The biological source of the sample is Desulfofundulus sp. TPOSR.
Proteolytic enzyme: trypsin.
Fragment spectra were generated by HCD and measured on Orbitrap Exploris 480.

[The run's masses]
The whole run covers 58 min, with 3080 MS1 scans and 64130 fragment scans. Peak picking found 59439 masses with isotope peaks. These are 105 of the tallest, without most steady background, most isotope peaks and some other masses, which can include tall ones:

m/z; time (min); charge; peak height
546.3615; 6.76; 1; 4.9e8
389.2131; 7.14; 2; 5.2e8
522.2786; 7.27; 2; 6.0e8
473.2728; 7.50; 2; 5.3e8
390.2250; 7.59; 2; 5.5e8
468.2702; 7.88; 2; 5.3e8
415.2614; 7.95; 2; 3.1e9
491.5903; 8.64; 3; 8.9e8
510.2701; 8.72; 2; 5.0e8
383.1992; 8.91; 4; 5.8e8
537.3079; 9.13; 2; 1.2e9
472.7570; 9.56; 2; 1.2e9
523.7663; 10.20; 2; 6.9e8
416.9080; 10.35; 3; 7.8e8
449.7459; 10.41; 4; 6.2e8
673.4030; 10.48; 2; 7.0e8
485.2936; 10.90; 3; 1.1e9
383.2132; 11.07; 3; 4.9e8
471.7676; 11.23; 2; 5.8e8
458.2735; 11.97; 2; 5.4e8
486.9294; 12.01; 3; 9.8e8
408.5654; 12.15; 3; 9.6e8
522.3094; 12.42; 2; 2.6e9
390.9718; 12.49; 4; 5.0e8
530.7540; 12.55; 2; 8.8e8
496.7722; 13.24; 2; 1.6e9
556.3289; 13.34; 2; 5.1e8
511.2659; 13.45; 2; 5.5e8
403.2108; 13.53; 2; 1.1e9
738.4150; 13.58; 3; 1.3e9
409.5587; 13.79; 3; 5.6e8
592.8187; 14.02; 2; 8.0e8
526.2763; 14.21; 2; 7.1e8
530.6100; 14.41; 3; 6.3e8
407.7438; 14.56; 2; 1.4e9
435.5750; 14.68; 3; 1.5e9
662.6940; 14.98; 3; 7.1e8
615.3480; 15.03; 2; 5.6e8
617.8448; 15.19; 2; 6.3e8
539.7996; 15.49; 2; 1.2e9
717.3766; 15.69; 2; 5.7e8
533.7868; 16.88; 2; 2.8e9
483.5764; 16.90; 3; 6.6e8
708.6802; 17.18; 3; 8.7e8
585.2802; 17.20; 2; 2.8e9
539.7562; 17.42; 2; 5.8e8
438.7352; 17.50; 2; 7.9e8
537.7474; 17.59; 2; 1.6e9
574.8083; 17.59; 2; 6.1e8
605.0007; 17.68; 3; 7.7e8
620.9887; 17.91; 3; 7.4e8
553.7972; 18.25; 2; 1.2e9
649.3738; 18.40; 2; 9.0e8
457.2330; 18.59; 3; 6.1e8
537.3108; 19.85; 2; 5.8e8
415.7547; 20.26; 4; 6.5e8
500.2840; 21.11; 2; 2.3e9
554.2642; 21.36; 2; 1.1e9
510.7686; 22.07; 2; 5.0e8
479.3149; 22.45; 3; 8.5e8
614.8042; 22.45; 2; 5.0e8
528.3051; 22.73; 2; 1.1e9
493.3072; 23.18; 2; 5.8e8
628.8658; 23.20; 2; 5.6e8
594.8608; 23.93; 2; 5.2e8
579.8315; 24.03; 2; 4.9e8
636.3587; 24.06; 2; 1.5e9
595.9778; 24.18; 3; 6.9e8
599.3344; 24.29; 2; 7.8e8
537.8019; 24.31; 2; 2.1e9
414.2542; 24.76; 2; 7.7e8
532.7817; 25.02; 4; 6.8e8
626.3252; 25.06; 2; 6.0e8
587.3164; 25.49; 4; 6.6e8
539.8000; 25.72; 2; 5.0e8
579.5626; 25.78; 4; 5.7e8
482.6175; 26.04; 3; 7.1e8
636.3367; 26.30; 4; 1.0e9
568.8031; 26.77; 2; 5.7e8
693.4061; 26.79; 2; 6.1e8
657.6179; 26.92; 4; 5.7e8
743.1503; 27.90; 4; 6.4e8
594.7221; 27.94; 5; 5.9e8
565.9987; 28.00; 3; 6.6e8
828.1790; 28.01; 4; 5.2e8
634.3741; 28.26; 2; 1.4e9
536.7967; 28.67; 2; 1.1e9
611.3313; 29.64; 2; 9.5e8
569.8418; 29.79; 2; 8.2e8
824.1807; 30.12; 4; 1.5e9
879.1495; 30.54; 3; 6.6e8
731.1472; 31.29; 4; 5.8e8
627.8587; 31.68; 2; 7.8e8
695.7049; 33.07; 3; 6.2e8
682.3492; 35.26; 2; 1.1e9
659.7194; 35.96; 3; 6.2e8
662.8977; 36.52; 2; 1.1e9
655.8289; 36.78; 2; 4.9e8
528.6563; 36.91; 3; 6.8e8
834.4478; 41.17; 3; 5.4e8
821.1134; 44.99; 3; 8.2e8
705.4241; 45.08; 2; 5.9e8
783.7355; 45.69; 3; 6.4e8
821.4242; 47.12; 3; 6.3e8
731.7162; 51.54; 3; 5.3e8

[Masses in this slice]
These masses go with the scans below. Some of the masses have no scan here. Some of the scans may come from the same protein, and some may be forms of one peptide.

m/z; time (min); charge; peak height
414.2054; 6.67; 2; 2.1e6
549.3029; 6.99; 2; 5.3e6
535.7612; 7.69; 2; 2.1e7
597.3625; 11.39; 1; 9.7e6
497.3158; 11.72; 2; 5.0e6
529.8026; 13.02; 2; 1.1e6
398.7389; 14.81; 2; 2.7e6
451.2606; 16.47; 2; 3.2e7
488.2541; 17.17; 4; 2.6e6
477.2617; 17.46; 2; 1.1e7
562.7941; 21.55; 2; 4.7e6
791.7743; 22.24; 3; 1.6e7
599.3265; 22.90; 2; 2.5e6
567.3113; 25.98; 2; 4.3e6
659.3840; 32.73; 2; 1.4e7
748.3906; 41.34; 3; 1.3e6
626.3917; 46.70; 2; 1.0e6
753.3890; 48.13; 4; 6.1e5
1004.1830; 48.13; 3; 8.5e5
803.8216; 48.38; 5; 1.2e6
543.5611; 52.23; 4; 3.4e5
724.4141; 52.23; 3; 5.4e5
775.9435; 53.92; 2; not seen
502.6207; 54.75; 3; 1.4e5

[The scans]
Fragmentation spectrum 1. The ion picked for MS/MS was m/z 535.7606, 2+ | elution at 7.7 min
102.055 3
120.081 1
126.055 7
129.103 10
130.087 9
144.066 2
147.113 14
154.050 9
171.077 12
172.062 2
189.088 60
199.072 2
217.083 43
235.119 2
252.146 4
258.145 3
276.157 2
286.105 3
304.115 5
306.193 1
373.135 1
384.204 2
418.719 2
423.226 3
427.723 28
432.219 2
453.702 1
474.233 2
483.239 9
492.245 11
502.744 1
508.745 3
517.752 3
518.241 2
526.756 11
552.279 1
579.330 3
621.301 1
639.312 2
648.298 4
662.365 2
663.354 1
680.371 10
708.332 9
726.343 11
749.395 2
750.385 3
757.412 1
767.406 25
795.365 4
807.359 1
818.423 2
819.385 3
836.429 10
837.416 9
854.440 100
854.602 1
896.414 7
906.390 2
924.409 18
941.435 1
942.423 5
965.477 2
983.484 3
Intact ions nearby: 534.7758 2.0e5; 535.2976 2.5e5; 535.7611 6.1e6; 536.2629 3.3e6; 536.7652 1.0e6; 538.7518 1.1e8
Shortlist:
1) SESSTRFEK (confidence 99%)
Source protein: Phenylalanine--tRNA ligase beta subunit (pheT, A0A1M6F6K9, Desulfofundulus thermosubterraneus)
Peaks accounted for:
| m/z | ion |
|---|---|
| 854.440 | y_7 |
| 189.088 | a_2 |
| 217.083 | b_2 |
| 427.723 | y_7 2+ |
| 767.406 | y_6 |
| 924.409 | b_8 |
| 147.113 | y_1 |
| 526.756 | p-H2O 2+ |
| 492.245 | y_8 2+ |
| 680.371 | y_5 |
| 129.103 | y_1-H2O |
| 836.429 | y_7-H2O |
| 483.239 | y_8-H2O 2+ |
| 837.416 | y_7-NH3 |
| 130.087 | y_1-NH3 |
| 896.414 | a_8 |
| 304.115 | b_3 |
| 648.298 | b_6 |
| 795.365 | b_7 |
| 579.330 | y_4 |
| 983.484 | y_8 |
| 102.055 | imm. E |
| 286.105 | b_3-H2O |
| 258.145 | y_2-H2O |
| 423.226 | y_3 |
| 750.385 | y_6-NH3 |
| 418.719 | y_7-H2O 2+ |
| 965.477 | y_8-H2O |
| 749.395 | y_6-H2O |
| 662.365 | y_5-H2O |
| 276.157 | y_2 |
| 199.072 | b_2-H2O |
| 384.204 | y_6 2+ |
| 906.390 | b_8-H2O |
| 432.219 | internal-SSTR |
| 373.135 | b_4-H2O |
| 663.354 | y_5-NH3 |
| 453.702 | b_8-H2O 2+ |
| 120.081 | imm. F |

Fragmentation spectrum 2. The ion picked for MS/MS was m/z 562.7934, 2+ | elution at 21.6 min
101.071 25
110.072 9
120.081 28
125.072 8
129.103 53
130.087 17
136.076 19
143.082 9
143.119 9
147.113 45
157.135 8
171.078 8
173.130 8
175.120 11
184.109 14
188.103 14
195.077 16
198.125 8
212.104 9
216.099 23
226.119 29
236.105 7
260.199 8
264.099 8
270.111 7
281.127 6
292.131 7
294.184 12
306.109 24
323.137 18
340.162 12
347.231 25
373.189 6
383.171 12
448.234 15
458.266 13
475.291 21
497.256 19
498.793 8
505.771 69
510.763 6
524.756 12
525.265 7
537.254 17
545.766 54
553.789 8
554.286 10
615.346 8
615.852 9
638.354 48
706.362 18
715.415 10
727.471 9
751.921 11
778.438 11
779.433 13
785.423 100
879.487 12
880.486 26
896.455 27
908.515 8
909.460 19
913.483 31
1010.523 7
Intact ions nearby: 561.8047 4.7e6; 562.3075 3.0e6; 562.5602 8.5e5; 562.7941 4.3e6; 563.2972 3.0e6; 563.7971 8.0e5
Shortlist:
1) NPQFYQSLK (confidence 99%)
Source protein: Iron complex transport system substrate-binding protein (SAMN02745219_00732, A0A1M6CRB7, Desulfofundulus thermosubterraneus)
Peaks accounted for:
| m/z | ion |
|---|---|
| 785.423 | y_6 |
| 505.771 | y_8 2+ |
| 129.103 | y_1-H2O |
| 638.354 | y_5 |
| 147.113 | y_1 |
| 913.483 | y_7 |
| 226.119 | internal-PQ |
| 120.081 | imm. F |
| 896.455 | y_7-NH3 |
| 101.071 | imm. Q |
| 347.231 | y_3 |
| 216.099 | internal-QS |
| 475.291 | y_4 |
| 136.076 | imm. Y |
| 497.256 | y_8-NH3 2+ |
| 323.137 | b_3-NH3 |
| 130.087 | y_1-NH3 |
| 195.077 | b_2-NH3 |
| 184.109 | a_2 |
| 188.103 | internal-QS-CO |
| 458.266 | y_4-NH3 |
| 340.162 | b_3 |
| 554.286 | p-H2O 2+ 13C |
| 212.104 | b_2 |
| 198.125 | internal-PQ-CO |
| 260.199 | y_2 |
| 553.789 | p-H2O 2+ |
| 292.131 | internal-YQ |
| 373.189 | internal-PQF |

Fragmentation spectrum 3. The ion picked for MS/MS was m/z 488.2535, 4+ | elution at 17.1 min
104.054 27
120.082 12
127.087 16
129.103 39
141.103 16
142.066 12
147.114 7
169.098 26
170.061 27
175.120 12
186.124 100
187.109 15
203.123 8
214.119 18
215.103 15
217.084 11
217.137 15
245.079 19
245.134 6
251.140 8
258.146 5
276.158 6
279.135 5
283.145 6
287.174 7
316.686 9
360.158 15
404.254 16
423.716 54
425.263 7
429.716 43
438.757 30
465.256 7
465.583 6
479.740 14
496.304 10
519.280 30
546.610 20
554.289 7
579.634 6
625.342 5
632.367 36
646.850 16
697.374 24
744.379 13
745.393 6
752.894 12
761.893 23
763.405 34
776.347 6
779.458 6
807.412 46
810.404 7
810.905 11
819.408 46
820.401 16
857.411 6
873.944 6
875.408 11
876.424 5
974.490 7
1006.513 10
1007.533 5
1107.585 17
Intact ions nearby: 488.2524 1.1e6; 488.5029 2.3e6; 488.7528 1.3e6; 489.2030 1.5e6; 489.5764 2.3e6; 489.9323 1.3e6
Shortlist:
1) NVVDETGKTGSVMIDKEK (confidence 99%)
Source protein: Iron complex transport system substrate-binding protein (SAMN02745219_00732, A0A1M6CRB7, Desulfofundulus thermosubterraneus)
Peaks accounted for:
| m/z | ion |
|---|---|
| 186.124 | a_2 |
| 819.408 | y_15 2+ |
| 129.103 | y_1-H2O |
| 632.367 | y_5 |
| 763.405 | y_6 |
| 519.280 | y_4 |
| 104.054 | imm. M |
| 169.098 | internal-SV-H2O |
| 697.374 | y_13 2+ |
| 761.893 | y_14 2+ |
| 546.610 | y_15 3+ |
| 245.079 | internal-DE |
| 214.119 | b_2 |
| 1107.585 | y_10 |
| 404.254 | y_3 |
| 646.850 | y_12 2+ |
| 215.103 | internal-VD |
| 360.158 | internal-MID |
| 187.109 | internal-SV |
| 217.137 | internal-MI-CO |
| 752.894 | y_14-H2O 2+ |
| 217.084 | internal-DE-CO |
| 810.905 | y_15-NH3 2+ |
| 1006.513 | y_9 |
| 316.686 | y_5 2+ |
| 251.140 | y_4-H2O 2+ |
| 810.404 | y_15-H2O 2+ |
| 287.174 | internal-TGK |
| 465.256 | y_13 3+ |
| 554.289 | y_10 2+ |
| 147.114 | y_1 |
| 276.158 | y_2 |
| 245.134 | internal-MI |
| 579.634 | y_16 3+ |
| 745.393 | y_6-H2O |
| 258.146 | y_2-H2O |

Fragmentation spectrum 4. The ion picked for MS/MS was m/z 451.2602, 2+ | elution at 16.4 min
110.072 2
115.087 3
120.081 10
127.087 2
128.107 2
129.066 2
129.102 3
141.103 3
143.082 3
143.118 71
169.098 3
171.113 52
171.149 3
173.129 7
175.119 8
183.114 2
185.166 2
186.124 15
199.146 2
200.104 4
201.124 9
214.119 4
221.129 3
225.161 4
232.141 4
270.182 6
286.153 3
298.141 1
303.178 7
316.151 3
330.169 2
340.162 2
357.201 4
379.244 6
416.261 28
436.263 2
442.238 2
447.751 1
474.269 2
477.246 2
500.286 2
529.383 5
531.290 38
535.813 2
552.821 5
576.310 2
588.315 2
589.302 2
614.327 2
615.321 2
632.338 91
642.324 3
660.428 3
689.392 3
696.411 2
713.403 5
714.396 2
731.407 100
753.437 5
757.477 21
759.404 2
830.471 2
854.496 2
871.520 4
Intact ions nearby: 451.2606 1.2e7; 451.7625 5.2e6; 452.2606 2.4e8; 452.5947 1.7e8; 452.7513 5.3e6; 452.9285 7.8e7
Shortlist:
1) AVVTDLAGR (confidence 99%)
Source protein: Iron complex transport system substrate-binding protein (SAMN02745219_00732, A0A1M6CRB7, Desulfofundulus thermosubterraneus)
Peaks accounted for:
| m/z | ion |
|---|---|
| 731.407 | y_7 |
| 632.338 | y_6 |
| 143.118 | a_2 |
| 171.113 | b_2 |
| 531.290 | y_5 |
| 416.261 | y_4 |
| 201.124 | internal-VT |
| 175.119 | y_1 |
| 303.178 | y_3 |
| 173.129 | internal-VT-CO |
| 270.182 | b_3 |
| 713.403 | y_7-H2O |
| 232.141 | y_2 |
| 357.201 | y_7-H2O 2+ |
| 316.151 | internal-VTD |
| 171.149 | internal-VV-CO |
| 286.153 | y_3-NH3 |
| 614.327 | y_6-H2O |
| 830.471 | y_8 |
| 183.114 | internal-VT-H2O |
| 199.146 | internal-VV |
| 330.169 | internal-TDL |
| 129.066 | internal-AG |
| 298.141 | internal-VTD-H2O |

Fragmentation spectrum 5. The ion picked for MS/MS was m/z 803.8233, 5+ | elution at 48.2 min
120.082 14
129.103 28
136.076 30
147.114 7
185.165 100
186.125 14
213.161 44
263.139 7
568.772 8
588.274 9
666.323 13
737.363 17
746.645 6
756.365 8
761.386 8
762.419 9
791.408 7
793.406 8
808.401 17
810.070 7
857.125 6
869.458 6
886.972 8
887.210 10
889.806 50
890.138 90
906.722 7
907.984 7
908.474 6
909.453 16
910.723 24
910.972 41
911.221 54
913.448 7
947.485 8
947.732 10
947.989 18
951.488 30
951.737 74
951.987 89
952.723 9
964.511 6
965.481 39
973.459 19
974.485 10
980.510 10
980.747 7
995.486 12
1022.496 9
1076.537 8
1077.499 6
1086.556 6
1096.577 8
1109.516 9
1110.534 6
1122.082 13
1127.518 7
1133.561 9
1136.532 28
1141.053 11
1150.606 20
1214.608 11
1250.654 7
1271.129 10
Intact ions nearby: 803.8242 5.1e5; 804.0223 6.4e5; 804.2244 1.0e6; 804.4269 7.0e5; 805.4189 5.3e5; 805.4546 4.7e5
Shortlist:
1) VIYPEQFKDIDPAQKADEIYQFLLGKPVYEQMAK (confidence 90%)
Source protein: Iron complex transport system substrate-binding protein (SAMN02745219_00732, A0A1M6CRB7, Desulfofundulus thermosubterraneus)
Peaks accounted for:
| m/z | ion |
|---|---|
| 185.165 | a_2 |
| 890.138 | y_23 3+ 13C |
| 889.806 | y_23 3+ |
| 213.161 | b_2 |
| 965.481 | y_8 |
| 136.076 | imm. Y |
| 129.103 | y_1-H2O |
| 1150.606 | y_10 |
| 120.082 | imm. F |
| 1122.082 | y_19 2+ |
| 762.419 | y_13 2+ |
| 1133.561 | y_10-NH3 |
| 886.972 | b_15 2+ |
| 761.386 | y_32 5+ |
| 1076.537 | y_9-NH3 |
| 907.984 | y_15 2+ |
| 147.114 | y_1 |
| 1086.556 | y_18 2+ |

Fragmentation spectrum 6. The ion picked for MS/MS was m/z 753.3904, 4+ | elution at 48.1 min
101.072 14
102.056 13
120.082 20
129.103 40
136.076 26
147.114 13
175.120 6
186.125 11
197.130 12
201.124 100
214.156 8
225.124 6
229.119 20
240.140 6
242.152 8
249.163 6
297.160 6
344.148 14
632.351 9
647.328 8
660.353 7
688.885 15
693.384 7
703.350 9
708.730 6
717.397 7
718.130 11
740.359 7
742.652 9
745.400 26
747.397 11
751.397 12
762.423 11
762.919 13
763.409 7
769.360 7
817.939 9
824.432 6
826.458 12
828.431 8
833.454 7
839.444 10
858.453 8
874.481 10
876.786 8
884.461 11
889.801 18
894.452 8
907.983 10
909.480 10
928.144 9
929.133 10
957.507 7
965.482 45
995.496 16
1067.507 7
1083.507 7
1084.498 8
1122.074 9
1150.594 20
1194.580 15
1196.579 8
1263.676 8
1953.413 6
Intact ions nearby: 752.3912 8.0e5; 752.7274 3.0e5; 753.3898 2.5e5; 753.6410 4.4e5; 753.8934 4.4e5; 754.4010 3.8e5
Compared with scan 5, this peptide measures about 1004.55 Da lighter. Shared peaks include scan 5's y_1, y_8, y_10, y_13 2+, y_15 2+, y_19 2+ and y_23 3+.
Shortlist:
1) DIDPAQKADEIYQFLLGKPVYEQMAK (confidence 99%)
Source protein: Iron complex transport system substrate-binding protein (SAMN02745219_00732, A0A1M6CRB7, Desulfofundulus thermosubterraneus)
Peaks accounted for:
| m/z | ion |
|---|---|
| 201.124 | a_2 |
| 965.482 | y_8 |
| 129.103 | y_1-H2O |
| 136.076 | imm. Y |
| 229.119 | b_2 |
| 1150.594 | y_10 |
| 120.082 | imm. F |
| 889.801 | y_23 3+ |
| 688.885 | y_12 2+ |
| 344.148 | b_3 |
| 101.072 | imm. Q |
| 147.114 | y_1 |
| 102.056 | imm. E |
| 762.919 | y_13 2+ 13C |
| 197.130 | internal-PV |
| 826.458 | y_14 2+ |
| 186.125 | internal-GK |
| 762.423 | y_13 2+ |
| 907.983 | y_15 2+ |
| 632.351 | y_11 2+ |
| 817.939 | y_14-NH3 2+ |
| 1122.074 | y_19 2+ |
| 928.144 | y_24 3+ |
| 1196.579 | b_11 |
| 1263.676 | y_11 |
| 769.360 | y_6 |
| 1083.507 | b_10 |
| 297.160 | internal-PAQ |

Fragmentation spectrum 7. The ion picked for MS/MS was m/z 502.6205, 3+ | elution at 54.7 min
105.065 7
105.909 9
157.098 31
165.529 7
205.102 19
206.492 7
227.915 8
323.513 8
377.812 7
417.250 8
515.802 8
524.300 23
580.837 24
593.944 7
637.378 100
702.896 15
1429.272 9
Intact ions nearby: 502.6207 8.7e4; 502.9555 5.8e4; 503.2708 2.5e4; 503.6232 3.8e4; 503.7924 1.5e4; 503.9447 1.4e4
Shortlist:
1) TMLLPGLLEVLER with a sodium ion in place of a proton (+21.982 Da) (unlocalised) (confidence 40%)
2) other (confidence 60%)
Source protein: Phenylalanine--tRNA ligase beta subunit (pheT, A0A1M6F6K9, Desulfofundulus thermosubterraneus), if the peptide is right
Peaks accounted for:
| m/z | ion |
|---|---|
| 637.378 | y_11 2+ |
| 580.837 | y_10 2+ |
| 524.300 | y_9 2+ |
| 205.102 | a_2 |
| 702.896 | y_12 2+ |
| 417.250 | y_3 |

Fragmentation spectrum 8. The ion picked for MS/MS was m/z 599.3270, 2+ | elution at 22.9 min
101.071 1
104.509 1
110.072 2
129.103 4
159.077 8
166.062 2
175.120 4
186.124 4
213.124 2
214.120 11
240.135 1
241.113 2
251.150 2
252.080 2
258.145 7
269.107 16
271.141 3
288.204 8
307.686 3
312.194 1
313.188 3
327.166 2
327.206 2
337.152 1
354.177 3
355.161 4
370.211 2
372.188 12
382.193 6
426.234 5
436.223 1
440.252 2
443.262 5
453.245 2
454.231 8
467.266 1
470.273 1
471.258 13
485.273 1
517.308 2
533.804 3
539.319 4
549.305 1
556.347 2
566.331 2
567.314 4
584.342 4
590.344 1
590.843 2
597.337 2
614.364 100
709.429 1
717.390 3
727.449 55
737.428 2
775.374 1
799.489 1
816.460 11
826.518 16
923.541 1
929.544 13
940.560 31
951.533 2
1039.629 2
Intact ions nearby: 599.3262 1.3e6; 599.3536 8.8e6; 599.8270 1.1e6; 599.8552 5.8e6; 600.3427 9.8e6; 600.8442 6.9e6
Shortlist:
1) MHIVNVTDLR (confidence 99%)
Source protein: Antitoxin (SAMN02745219_03488, A0A1M6MNP8, Desulfofundulus thermosubterraneus)
Peaks accounted for:
| m/z | ion |
|---|---|
| 269.107 | b_2 |
| 929.544 | y_8 |
| 816.460 | y_7 |
| 288.204 | y_2 |
| 382.193 | b_3 |
| 175.120 | y_1 |
| 717.390 | y_6 |
| 533.804 | y_9 2+ |
| 241.113 | a_2 |
| 110.072 | imm. H |
Looks chimeric with: TGVNVLPATVAR [z=2] - b_2 159.077, b_3 258.145, b_4 372.188, b_5 471.258, y_5 517.308, b_6 584.342, y_6 614.364, y_7 727.449, y_8 826.518, y_9 940.560, y_10 1039.629

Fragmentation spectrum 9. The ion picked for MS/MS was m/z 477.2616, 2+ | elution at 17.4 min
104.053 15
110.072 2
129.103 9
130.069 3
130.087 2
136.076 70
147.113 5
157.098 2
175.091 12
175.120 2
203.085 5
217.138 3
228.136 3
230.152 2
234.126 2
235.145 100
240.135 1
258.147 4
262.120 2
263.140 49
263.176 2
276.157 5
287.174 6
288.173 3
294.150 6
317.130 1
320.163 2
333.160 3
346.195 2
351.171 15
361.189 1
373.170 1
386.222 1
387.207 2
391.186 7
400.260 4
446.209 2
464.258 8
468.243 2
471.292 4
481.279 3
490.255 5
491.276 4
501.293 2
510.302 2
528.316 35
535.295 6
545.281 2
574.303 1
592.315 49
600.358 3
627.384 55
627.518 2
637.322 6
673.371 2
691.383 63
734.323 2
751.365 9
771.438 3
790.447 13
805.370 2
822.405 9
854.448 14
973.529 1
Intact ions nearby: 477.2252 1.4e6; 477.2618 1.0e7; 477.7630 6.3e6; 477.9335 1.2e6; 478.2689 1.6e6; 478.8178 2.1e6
Shortlist:
1) VYVGALGM[Oxidation]K (confidence 99%)
Source protein: Iron complex transport system substrate-binding protein (SAMN02745219_00732, A0A1M6CRB7, Desulfofundulus thermosubterraneus)
Peaks accounted for:
| m/z | ion |
|---|---|
| 235.145 | a_2 |
| 136.076 | imm. Y |
| 691.383 | y_7 |
| 627.384 | y_7-CH4SO |
| 263.140 | b_2 |
| 592.315 | y_6 |
| 528.316 | y_6-CH4SO |
| 104.053 | imm. M |
| 351.171 | y_3 |
| 854.448 | y_8 |
| 790.447 | y_8-CH4SO |
| 129.103 | y_1-H2O |
| 464.258 | y_4 |
| 287.174 | y_3-CH4SO |
| 535.295 | y_5 |
| 294.150 | y_2 |
| 147.113 | y_1 |
| 400.260 | y_4-CH4SO |
| 471.292 | y_5-CH4SO |
| 333.160 | y_3-H2O |
| 228.136 | internal-VGA |
| 346.195 | y_7 2+ |
| 320.163 | internal-YVG |
| 157.098 | internal-VG |
| 130.087 | y_1-NH3 |
| 230.152 | y_2-CH4SO |
Looks chimeric with: MANFVDEK [z=2] - b_2 203.085, y_2 276.157, b_3 317.130, y_3 391.186, y_4 490.255, y_5 637.322, y_6 751.365, y_7 822.405

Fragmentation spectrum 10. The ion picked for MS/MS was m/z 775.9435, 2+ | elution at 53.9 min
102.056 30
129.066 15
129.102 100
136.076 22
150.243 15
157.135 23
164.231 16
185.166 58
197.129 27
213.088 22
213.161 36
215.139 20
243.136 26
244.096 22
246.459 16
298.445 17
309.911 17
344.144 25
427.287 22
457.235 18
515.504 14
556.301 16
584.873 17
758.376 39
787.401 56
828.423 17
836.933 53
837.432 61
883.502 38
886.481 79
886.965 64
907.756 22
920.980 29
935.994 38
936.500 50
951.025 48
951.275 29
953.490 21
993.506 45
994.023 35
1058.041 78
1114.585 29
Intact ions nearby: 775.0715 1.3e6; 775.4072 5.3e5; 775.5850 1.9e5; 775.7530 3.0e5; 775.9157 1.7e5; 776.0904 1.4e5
Shortlist: none found

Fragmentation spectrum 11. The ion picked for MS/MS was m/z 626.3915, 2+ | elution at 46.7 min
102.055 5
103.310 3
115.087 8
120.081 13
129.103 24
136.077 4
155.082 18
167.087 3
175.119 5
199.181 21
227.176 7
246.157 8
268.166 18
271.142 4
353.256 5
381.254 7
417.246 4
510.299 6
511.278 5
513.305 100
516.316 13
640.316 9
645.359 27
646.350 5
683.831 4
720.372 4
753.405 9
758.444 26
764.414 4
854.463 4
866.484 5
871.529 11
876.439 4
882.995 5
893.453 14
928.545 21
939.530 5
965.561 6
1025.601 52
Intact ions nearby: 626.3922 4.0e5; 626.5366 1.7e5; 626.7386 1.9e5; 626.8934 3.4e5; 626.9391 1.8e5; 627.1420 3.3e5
Shortlist:
1) LLPGLLEVLER (confidence 99%)
Source protein: Phenylalanine--tRNA ligase beta subunit (pheT, A0A1M6F6K9, Desulfofundulus thermosubterraneus)
Peaks accounted for:
| m/z | ion |
|---|---|
| 513.305 | y_9 2+ |
| 1025.601 | y_9 |
| 645.359 | y_5 |
| 758.444 | y_6 |
| 928.545 | y_8 |
| 199.181 | a_2 |
| 268.166 | internal-LPG |
| 155.082 | internal-PG |
| 516.316 | y_4 |
| 871.529 | y_7 |
| 381.254 | b_4 |
| 227.176 | b_2 |
| 175.119 | y_1 |
| 102.055 | imm. E |
| 353.256 | a_4 |
| 417.246 | y_3 |

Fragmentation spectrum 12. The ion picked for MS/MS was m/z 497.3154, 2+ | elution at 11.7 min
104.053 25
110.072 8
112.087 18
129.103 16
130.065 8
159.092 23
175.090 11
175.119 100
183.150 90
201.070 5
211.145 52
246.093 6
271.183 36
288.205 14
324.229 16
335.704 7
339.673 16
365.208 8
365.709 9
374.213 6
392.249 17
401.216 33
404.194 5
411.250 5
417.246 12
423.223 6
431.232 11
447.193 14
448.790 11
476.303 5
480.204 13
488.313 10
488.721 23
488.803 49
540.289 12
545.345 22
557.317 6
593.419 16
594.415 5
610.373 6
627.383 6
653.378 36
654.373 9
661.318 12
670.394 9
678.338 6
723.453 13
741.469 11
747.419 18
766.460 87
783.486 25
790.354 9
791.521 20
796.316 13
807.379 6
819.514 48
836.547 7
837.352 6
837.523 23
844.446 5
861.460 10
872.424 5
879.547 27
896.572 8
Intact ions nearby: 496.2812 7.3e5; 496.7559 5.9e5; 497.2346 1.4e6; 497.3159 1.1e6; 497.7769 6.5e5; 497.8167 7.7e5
Shortlist:
1) PIILRPER (confidence 99%)
Source protein: Phenylalanine--tRNA ligase beta subunit (pheT, A0A1M6F6K9, Desulfofundulus thermosubterraneus)
Peaks accounted for:
| m/z | ion |
|---|---|
| 175.119 | y_1 |
| 183.150 | a_2 |
| 766.460 | y_6-NH3 |
| 211.145 | b_2 |
| 488.803 | p-NH3 2+ |
| 819.514 | b_7 |
| 653.378 | y_5-NH3 |
| 401.216 | y_3 |
| 879.547 | y_7-NH3 |
| 783.486 | y_6 |
| 791.521 | a_7 |
| 112.087 | imm. R-NH3 |
| 392.249 | y_6 2+ |
| 593.419 | b_5 |
| 324.229 | b_3 |
| 288.205 | b_5-H2O 2+ |
| 540.289 | y_4-NH3 |
| 448.790 | y_7 2+ |
| 488.313 | p-H2O 2+ |
| 896.572 | y_7 |
| 335.704 | y_5 2+ |
| 557.317 | y_4 |

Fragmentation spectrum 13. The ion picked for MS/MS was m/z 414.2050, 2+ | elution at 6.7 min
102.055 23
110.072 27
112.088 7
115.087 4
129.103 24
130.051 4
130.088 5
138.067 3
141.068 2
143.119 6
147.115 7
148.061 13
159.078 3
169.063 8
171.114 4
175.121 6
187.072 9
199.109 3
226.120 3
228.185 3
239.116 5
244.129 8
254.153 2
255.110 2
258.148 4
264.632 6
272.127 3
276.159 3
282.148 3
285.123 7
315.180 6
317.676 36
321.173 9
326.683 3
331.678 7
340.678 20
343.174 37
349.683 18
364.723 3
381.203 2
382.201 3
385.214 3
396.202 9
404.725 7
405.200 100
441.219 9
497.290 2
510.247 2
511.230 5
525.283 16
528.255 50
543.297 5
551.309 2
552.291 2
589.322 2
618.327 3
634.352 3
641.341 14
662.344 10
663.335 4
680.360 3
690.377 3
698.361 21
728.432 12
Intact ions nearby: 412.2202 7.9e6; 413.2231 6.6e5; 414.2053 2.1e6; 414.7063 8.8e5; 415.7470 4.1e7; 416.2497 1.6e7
Shortlist:
1) EGLSRHE (confidence 99%)
Source protein: Antitoxin (SAMN02745219_03488, A0A1M6MNP8, Desulfofundulus thermosubterraneus)
Peaks accounted for:
| m/z | ion |
|---|---|
| 405.200 | p-H2O 2+ |
| 528.255 | y_4 |
| 110.072 | imm. H |
| 102.055 | a_1 |
| 698.361 | y_6 |
| 340.678 | b_6 2+ |
| 349.683 | y_6 2+ |
| 525.283 | b_5-H2O |
| 641.341 | y_5 |
| 148.061 | y_1 |
| 662.344 | b_6-H2O |
| 441.219 | y_3 |
| 187.072 | b_2 |
| 321.173 | y_5 2+ |
| 169.063 | b_2-H2O |
| 331.678 | b_6-H2O 2+ |
| 112.088 | imm. R-NH3 |
| 285.123 | y_2 |
| 143.119 | internal-GL-CO |
| 264.632 | y_4 2+ |
| 543.297 | b_5 |
| 511.230 | y_4-NH3 |
| 130.051 | y_1-H2O |
| 258.148 | internal-GLS |
| 171.114 | internal-GL |
| 159.078 | a_2 |
| 680.360 | b_6 |
| 282.148 | b_3-H2O |
| 381.203 | internal-SRH |
| 510.247 | y_4-H2O |

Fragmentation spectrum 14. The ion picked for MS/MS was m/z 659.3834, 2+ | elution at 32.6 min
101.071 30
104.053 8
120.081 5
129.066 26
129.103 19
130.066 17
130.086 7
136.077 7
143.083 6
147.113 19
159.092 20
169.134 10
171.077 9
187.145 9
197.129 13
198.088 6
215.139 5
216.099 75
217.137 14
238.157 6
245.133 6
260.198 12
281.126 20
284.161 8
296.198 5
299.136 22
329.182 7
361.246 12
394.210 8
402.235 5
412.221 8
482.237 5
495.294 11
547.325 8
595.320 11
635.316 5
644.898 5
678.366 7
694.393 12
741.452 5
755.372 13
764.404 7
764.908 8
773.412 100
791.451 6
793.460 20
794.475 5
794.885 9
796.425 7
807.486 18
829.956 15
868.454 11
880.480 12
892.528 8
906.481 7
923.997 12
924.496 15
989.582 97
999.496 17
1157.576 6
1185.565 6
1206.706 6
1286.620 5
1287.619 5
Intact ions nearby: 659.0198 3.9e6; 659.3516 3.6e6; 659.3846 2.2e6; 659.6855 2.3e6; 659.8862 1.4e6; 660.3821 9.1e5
Shortlist:
1) TNIPVVVLSYGR (confidence 99%)
Source protein: a variant or close relative of Iron complex transport system substrate-binding protein (SAMN02745219_00732, A0A1M6CRB7, Desulfofundulus thermosubterraneus)
Peaks accounted for:
| m/z | ion |
|---|---|
| 989.582 | y_9 |
| 216.099 | b_2 |
| 793.460 | y_7 |
| 694.393 | y_6 |
| 495.294 | y_9 2+ |
| 595.320 | y_5 |
| 892.528 | y_8 |
| 329.182 | b_3 |
| 136.077 | imm. Y |
| 198.088 | b_2-H2O |
| 296.198 | internal-PVV |
| 482.237 | y_4 |

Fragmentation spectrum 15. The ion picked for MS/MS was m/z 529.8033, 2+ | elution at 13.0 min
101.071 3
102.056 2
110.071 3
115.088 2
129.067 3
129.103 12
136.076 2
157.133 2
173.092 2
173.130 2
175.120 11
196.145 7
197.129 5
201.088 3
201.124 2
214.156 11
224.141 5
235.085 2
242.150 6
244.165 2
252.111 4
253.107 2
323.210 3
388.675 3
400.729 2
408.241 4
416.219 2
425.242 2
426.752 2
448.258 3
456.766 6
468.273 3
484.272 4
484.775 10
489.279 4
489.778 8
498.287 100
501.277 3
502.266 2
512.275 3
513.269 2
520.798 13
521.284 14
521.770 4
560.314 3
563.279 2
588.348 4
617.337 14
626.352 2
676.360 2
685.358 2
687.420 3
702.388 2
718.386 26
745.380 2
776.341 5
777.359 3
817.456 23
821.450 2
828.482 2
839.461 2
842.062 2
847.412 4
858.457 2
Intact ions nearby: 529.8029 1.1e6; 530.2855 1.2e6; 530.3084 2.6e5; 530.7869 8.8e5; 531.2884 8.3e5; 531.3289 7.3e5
Shortlist:
1) QIVTGATNVR (confidence 99%)
Source protein: Phenylalanine--tRNA ligase beta subunit (pheT, A0A1M6F6K9, Desulfofundulus thermosubterraneus)
Peaks accounted for:
| m/z | ion |
|---|---|
| 718.386 | y_7 |
| 817.456 | y_8 |
| 617.337 | y_6 |
| 521.284 | p-NH3 2+ |
| 520.798 | p-H2O 2+ |
| 175.120 | y_1 |
| 214.156 | a_2 |
| 456.766 | y_9-H2O 2+ |
| 242.150 | b_2 |
| 224.141 | b_2-H2O |
| 489.279 | y_4 |
| 101.071 | a_1 |
| 560.314 | y_5 |
| 323.210 | b_3-H2O |
| 425.242 | b_4-NH3 |

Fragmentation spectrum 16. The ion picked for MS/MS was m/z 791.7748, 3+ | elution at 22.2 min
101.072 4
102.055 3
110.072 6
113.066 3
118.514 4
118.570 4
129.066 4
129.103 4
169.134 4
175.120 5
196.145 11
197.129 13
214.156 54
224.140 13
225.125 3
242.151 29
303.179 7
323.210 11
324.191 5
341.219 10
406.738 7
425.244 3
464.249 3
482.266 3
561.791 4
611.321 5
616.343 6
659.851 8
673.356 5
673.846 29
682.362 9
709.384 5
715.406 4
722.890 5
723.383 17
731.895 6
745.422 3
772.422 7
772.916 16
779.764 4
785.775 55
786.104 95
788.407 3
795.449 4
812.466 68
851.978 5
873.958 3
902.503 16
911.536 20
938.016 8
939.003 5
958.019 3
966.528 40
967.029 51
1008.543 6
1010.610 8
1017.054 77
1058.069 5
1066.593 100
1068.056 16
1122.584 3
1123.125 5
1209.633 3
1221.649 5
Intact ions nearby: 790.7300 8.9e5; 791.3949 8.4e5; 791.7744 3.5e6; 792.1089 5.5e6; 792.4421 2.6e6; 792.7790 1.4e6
Shortlist:
1) QIVTGATNVREGHVVPVALEGAR (confidence 99%)
Source protein: Phenylalanine--tRNA ligase beta subunit (pheT, A0A1M6F6K9, Desulfofundulus thermosubterraneus)
Peaks accounted for:
| m/z | ion |
|---|---|
| 1066.593 | y_21 2+ |
| 786.104 | p-NH3 3+ |
| 1017.054 | y_20 2+ |
| 812.466 | y_8 |
| 785.775 | p-H2O 3+ |
| 214.156 | a_2 |
| 967.029 | y_19 2+ 13C |
| 966.528 | y_19 2+ |
| 242.151 | b_2 |
| 673.846 | b_13-NH3 2+ |
| 911.536 | y_9 |
| 723.383 | b_14-NH3 2+ |
| 772.916 | b_15-NH3 2+ |
| 902.503 | y_17 2+ |
| 197.129 | internal-VP |
| 224.140 | b_2-H2O |
| 323.210 | b_3-H2O |
| 341.219 | b_3 |
| 682.362 | b_13 2+ |
| 938.016 | y_18 2+ |
| 1010.610 | y_10 |
| 772.422 | b_15-H2O 2+ |
| 303.179 | y_3 |
| 406.738 | y_8 2+ |
| 616.343 | y_6 |
| 1008.543 | y_20-NH3 2+ |
| 110.072 | imm. H |
| 731.895 | b_14 2+ |
| 851.978 | y_16 2+ |
| 175.120 | y_1 |
| 722.890 | b_14-H2O 2+ |
| 673.356 | b_13-H2O 2+ |
| 1058.069 | y_21-NH3 2+ |
| 1123.125 | y_22 2+ |
| 324.191 | b_3-NH3 |
| 129.066 | internal-GA |
| 101.072 | a_1 |
| 795.449 | y_8-NH3 |
| 169.134 | internal-VP-CO |
| 715.406 | y_7 |
| 1209.633 | b_12-NH3 |
| 425.244 | b_4-NH3 |
| 958.019 | y_19-NH3 2+ |
| 745.422 | y_14 2+ |
| 482.266 | b_5-NH3 |
| 102.055 | imm. E |
| 225.125 | b_2-NH3 |

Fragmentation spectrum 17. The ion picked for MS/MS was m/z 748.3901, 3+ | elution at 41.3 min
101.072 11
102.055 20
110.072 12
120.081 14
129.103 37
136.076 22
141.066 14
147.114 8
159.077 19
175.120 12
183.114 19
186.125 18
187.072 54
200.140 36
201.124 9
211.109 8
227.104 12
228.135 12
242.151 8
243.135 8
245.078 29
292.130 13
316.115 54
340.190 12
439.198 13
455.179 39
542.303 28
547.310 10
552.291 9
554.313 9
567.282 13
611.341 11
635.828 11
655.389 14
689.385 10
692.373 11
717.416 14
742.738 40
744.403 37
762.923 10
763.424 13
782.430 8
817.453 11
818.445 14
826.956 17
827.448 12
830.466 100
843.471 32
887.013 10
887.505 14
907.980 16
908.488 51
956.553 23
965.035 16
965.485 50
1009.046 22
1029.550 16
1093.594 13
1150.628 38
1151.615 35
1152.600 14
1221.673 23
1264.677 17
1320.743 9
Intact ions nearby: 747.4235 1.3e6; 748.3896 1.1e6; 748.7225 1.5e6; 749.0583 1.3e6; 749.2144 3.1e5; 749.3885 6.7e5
Compared with scan 6, the neutral mass is about 767.38 Da lighter. The peaks in common include scan 6's y_1, y_8 and y_15 2+. Shifted by that mass: scan 6's b_10 to 316.115 (b_3 here).
Shortlist:
1) ADEIYQFLLGKPVYEQMAK (confidence 90%)
Source protein: Iron complex transport system substrate-binding protein (SAMN02745219_00732, A0A1M6CRB7, Desulfofundulus thermosubterraneus)
Peaks accounted for:
| m/z | ion |
|---|---|
| 187.072 | b_2 |
| 316.115 | b_3 |
| 965.485 | y_8 |
| 129.103 | y_1-H2O |
| 200.140 | y_2-H2O |
| 136.076 | imm. Y |
| 102.055 | imm. E |
| 159.077 | a_2 |
| 907.980 | y_15 2+ |
| 120.081 | imm. F |
| 567.282 | y_10-NH3 2+ |
| 439.198 | internal-YQF |
| 101.072 | imm. Q |
| 817.453 | y_14-H2O 2+ |
| 201.124 | y_2-NH3 |
| 147.114 | y_1 |

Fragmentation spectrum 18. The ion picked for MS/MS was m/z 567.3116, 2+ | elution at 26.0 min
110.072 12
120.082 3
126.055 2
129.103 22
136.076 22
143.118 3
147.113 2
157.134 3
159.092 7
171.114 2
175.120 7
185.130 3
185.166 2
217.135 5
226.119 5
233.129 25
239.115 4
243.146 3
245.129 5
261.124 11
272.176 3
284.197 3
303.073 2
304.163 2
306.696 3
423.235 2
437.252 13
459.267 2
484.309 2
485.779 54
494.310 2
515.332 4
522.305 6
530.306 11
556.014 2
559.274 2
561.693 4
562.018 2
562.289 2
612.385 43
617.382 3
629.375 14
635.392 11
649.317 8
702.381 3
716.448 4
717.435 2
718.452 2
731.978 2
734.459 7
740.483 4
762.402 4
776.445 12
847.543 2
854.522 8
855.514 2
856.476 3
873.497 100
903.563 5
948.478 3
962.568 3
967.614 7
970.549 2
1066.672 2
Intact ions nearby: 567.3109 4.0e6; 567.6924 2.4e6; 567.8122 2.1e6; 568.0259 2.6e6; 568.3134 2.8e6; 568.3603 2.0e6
Shortlist:
1) YPPFVAVNAR (confidence 99%)
Source protein: Iron complex transport system substrate-binding protein (SAMN02745219_00732, A0A1M6CRB7, Desulfofundulus thermosubterraneus)
Peaks accounted for:
| m/z | ion |
|---|---|
| 873.497 | y_8 |
| 485.779 | y_9 2+ |
| 233.129 | a_2 |
| 136.076 | imm. Y |
| 629.375 | y_6 |
| 437.252 | y_8 2+ |
| 776.445 | y_7 |
| 530.306 | y_5 |
| 261.124 | b_2 |
| 175.120 | y_1 |
| 245.129 | internal-PF |
| 217.135 | internal-PF-CO |
| 120.082 | imm. F |
| 143.118 | internal-VA-CO |
| 856.476 | y_8-NH3 |
| 459.267 | y_4 |
| 171.114 | internal-VA |
| 970.549 | y_9 |
Looks chimeric with: HTLAVLVLNKPGVLAR [z=3] - b_2 239.115, b_4 423.235, y_5 515.332, b_5 522.305, y_6 612.385, b_6 635.392, b_7 734.459, y_7 740.483, b_8 847.543, y_8 854.522, y_9 967.614, y_10 1066.672

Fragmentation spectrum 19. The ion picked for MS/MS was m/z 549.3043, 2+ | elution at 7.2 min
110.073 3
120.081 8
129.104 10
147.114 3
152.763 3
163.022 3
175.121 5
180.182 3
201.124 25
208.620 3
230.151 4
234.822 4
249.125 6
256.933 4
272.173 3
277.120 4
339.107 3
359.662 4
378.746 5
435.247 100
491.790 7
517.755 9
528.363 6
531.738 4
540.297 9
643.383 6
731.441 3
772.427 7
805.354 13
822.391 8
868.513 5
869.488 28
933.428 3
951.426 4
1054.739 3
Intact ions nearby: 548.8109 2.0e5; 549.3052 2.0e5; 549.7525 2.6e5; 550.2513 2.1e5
Shortlist:
1) DIPEDKKPR (confidence 99%)
Source protein: a variant or close relative of Iron complex transport system substrate-binding protein (SAMN02745219_00732, A0A1M6CRB7, Desulfofundulus thermosubterraneus)
Peaks accounted for:
| m/z | ion |
|---|---|
| 435.247 | y_7 2+ |
| 869.488 | y_7 |
| 201.124 | a_2 |
| 540.297 | p-H2O 2+ |
| 772.427 | y_6 |
| 491.790 | y_8 2+ |
| 643.383 | y_5 |
| 528.363 | y_4 |
| 175.121 | y_1 |
| 272.173 | y_2 |

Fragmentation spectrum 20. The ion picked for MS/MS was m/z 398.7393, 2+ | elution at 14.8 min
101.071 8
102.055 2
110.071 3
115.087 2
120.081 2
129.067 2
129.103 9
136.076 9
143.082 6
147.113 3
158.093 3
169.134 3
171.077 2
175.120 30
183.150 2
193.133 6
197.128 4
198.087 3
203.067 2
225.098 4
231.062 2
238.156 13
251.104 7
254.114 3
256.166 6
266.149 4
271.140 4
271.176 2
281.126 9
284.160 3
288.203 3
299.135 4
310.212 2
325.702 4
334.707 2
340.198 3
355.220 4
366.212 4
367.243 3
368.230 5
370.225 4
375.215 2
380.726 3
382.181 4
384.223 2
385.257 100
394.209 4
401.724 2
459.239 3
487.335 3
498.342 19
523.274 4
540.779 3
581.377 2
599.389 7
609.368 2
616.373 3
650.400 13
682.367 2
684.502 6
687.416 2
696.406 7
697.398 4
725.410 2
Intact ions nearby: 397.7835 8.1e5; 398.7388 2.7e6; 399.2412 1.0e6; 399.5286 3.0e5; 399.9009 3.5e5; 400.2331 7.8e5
Shortlist:
1) VPAGSPLR (confidence 60%)
2) other (confidence 40%)
Source protein: a variant or close relative of Phenylalanine--tRNA ligase beta subunit (pheT, A0A1M6F6K9, Desulfofundulus thermosubterraneus), if the peptide is right
Peaks accounted for:
| m/z | ion |
|---|---|
| 385.257 | y_3 |
| 175.120 | y_1 |
| 101.071 | internal-AG-CO |
| 368.230 | y_3-NH3 |
| 697.398 | y_7 |
| 197.128 | b_2 |
| 394.209 | b_5-H2O |
| 288.203 | y_2 |
| 367.243 | y_3-H2O |
| 169.134 | a_2 |
| 340.198 | y_7-H2O 2+ |
| 158.093 | y_1-NH3 |
| 129.067 | internal-AG |
| 271.176 | y_2-NH3 |

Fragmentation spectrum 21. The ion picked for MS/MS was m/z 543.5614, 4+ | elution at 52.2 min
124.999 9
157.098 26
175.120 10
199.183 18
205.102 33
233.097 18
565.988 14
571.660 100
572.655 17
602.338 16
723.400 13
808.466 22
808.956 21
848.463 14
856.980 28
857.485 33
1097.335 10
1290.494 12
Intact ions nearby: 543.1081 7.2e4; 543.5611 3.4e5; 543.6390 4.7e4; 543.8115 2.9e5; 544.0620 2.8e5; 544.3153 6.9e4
Shortlist:
1) TMLLPGLLEVLERNFNRR (confidence 90%)
Source protein: Phenylalanine--tRNA ligase beta subunit (pheT, A0A1M6F6K9, Desulfofundulus thermosubterraneus)
Peaks accounted for:
| m/z | ion |
|---|---|
| 571.660 | y_14 3+ |
| 205.102 | a_2 |
| 857.485 | y_14 2+ 13C |
| 856.980 | y_14 2+ |
| 808.466 | y_13 2+ |
| 233.097 | b_2 |
| 602.338 | y_9 2+ |
| 848.463 | y_14-NH3 2+ |
| 723.400 | y_11 2+ |
| 175.120 | y_1 |

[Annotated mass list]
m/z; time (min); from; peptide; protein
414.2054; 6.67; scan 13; EGLSRHE; Antitoxin (A0A1M6MNP8)
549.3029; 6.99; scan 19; DIPEDKKPR; a variant or close relative of Iron complex transport system substrate-binding protein (A0A1M6CRB7)
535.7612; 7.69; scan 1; SESSTRFEK; pheT
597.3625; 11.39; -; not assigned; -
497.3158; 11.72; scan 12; PIILRPER; pheT
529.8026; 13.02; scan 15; QIVTGATNVR; pheT
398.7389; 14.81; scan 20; VPAGSPLR (uncertain); a variant or close relative of pheT, if the peptide is right
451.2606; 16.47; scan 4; AVVTDLAGR; Iron complex transport system substrate-binding protein (A0A1M6CRB7)
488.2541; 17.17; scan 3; NVVDETGKTGSVMIDKEK; Iron complex transport system substrate-binding protein (A0A1M6CRB7)
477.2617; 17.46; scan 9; VYVGALGM[Oxidation]K; Iron complex transport system substrate-binding protein (A0A1M6CRB7)
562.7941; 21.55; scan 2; NPQFYQSLK; Iron complex transport system substrate-binding protein (A0A1M6CRB7)
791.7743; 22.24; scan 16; QIVTGATNVREGHVVPVALEGAR; pheT
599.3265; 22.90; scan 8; MHIVNVTDLR; Antitoxin (A0A1M6MNP8)
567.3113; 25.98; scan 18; YPPFVAVNAR; Iron complex transport system substrate-binding protein (A0A1M6CRB7)
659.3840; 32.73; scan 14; TNIPVVVLSYGR; a variant or close relative of Iron complex transport system substrate-binding protein (A0A1M6CRB7)
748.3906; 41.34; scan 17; ADEIYQFLLGKPVYEQMAK; Iron complex transport system substrate-binding protein (A0A1M6CRB7)
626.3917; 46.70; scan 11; LLPGLLEVLER; pheT
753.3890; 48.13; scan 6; DIDPAQKADEIYQFLLGKPVYEQMAK; Iron complex transport system substrate-binding protein (A0A1M6CRB7)
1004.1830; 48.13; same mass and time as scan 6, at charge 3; DIDPAQKADEIYQFLLGKPVYEQMAK; Iron complex transport system substrate-binding protein (A0A1M6CRB7)
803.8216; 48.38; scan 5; VIYPEQFKDIDPAQKADEIYQFLLGKPVYEQMAK; Iron complex transport system substrate-binding protein (A0A1M6CRB7)
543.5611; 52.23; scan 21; TMLLPGLLEVLERNFNRR; pheT
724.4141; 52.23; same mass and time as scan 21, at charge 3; TMLLPGLLEVLERNFNRR; pheT
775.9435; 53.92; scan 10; not assigned; -
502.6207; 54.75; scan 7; TMLLPGLLEVLER with a sodium ion in place of a proton (+21.982 Da); the site is not settled (only a guess); pheT, if the peptide is right

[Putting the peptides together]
- Scans 1, 11, 12, 15, 16 and 21: 6 peptides of Phenylalanine--tRNA ligase beta subunit (pheT, A0A1M6F6K9, Desulfofundulus thermosubterraneus). These scans cover residues 76-98, 363-371, 413-420 and 559-576 of its 808 residues. Scans 7 and 20 may belong here too.
- Scans 2, 3, 4, 5, 6, 9, 14, 17, 18 and 19: 10 peptides of Iron complex transport system substrate-binding protein (SAMN02745219_00732, A0A1M6CRB7, Desulfofundulus thermosubterraneus) or of its close relatives.
- Scans 8 and 13: 2 peptides of Antitoxin (SAMN02745219_03488, A0A1M6MNP8, Desulfofundulus thermosubterraneus). These scans cover residues 1-10 and 94-100 of its 100 residues.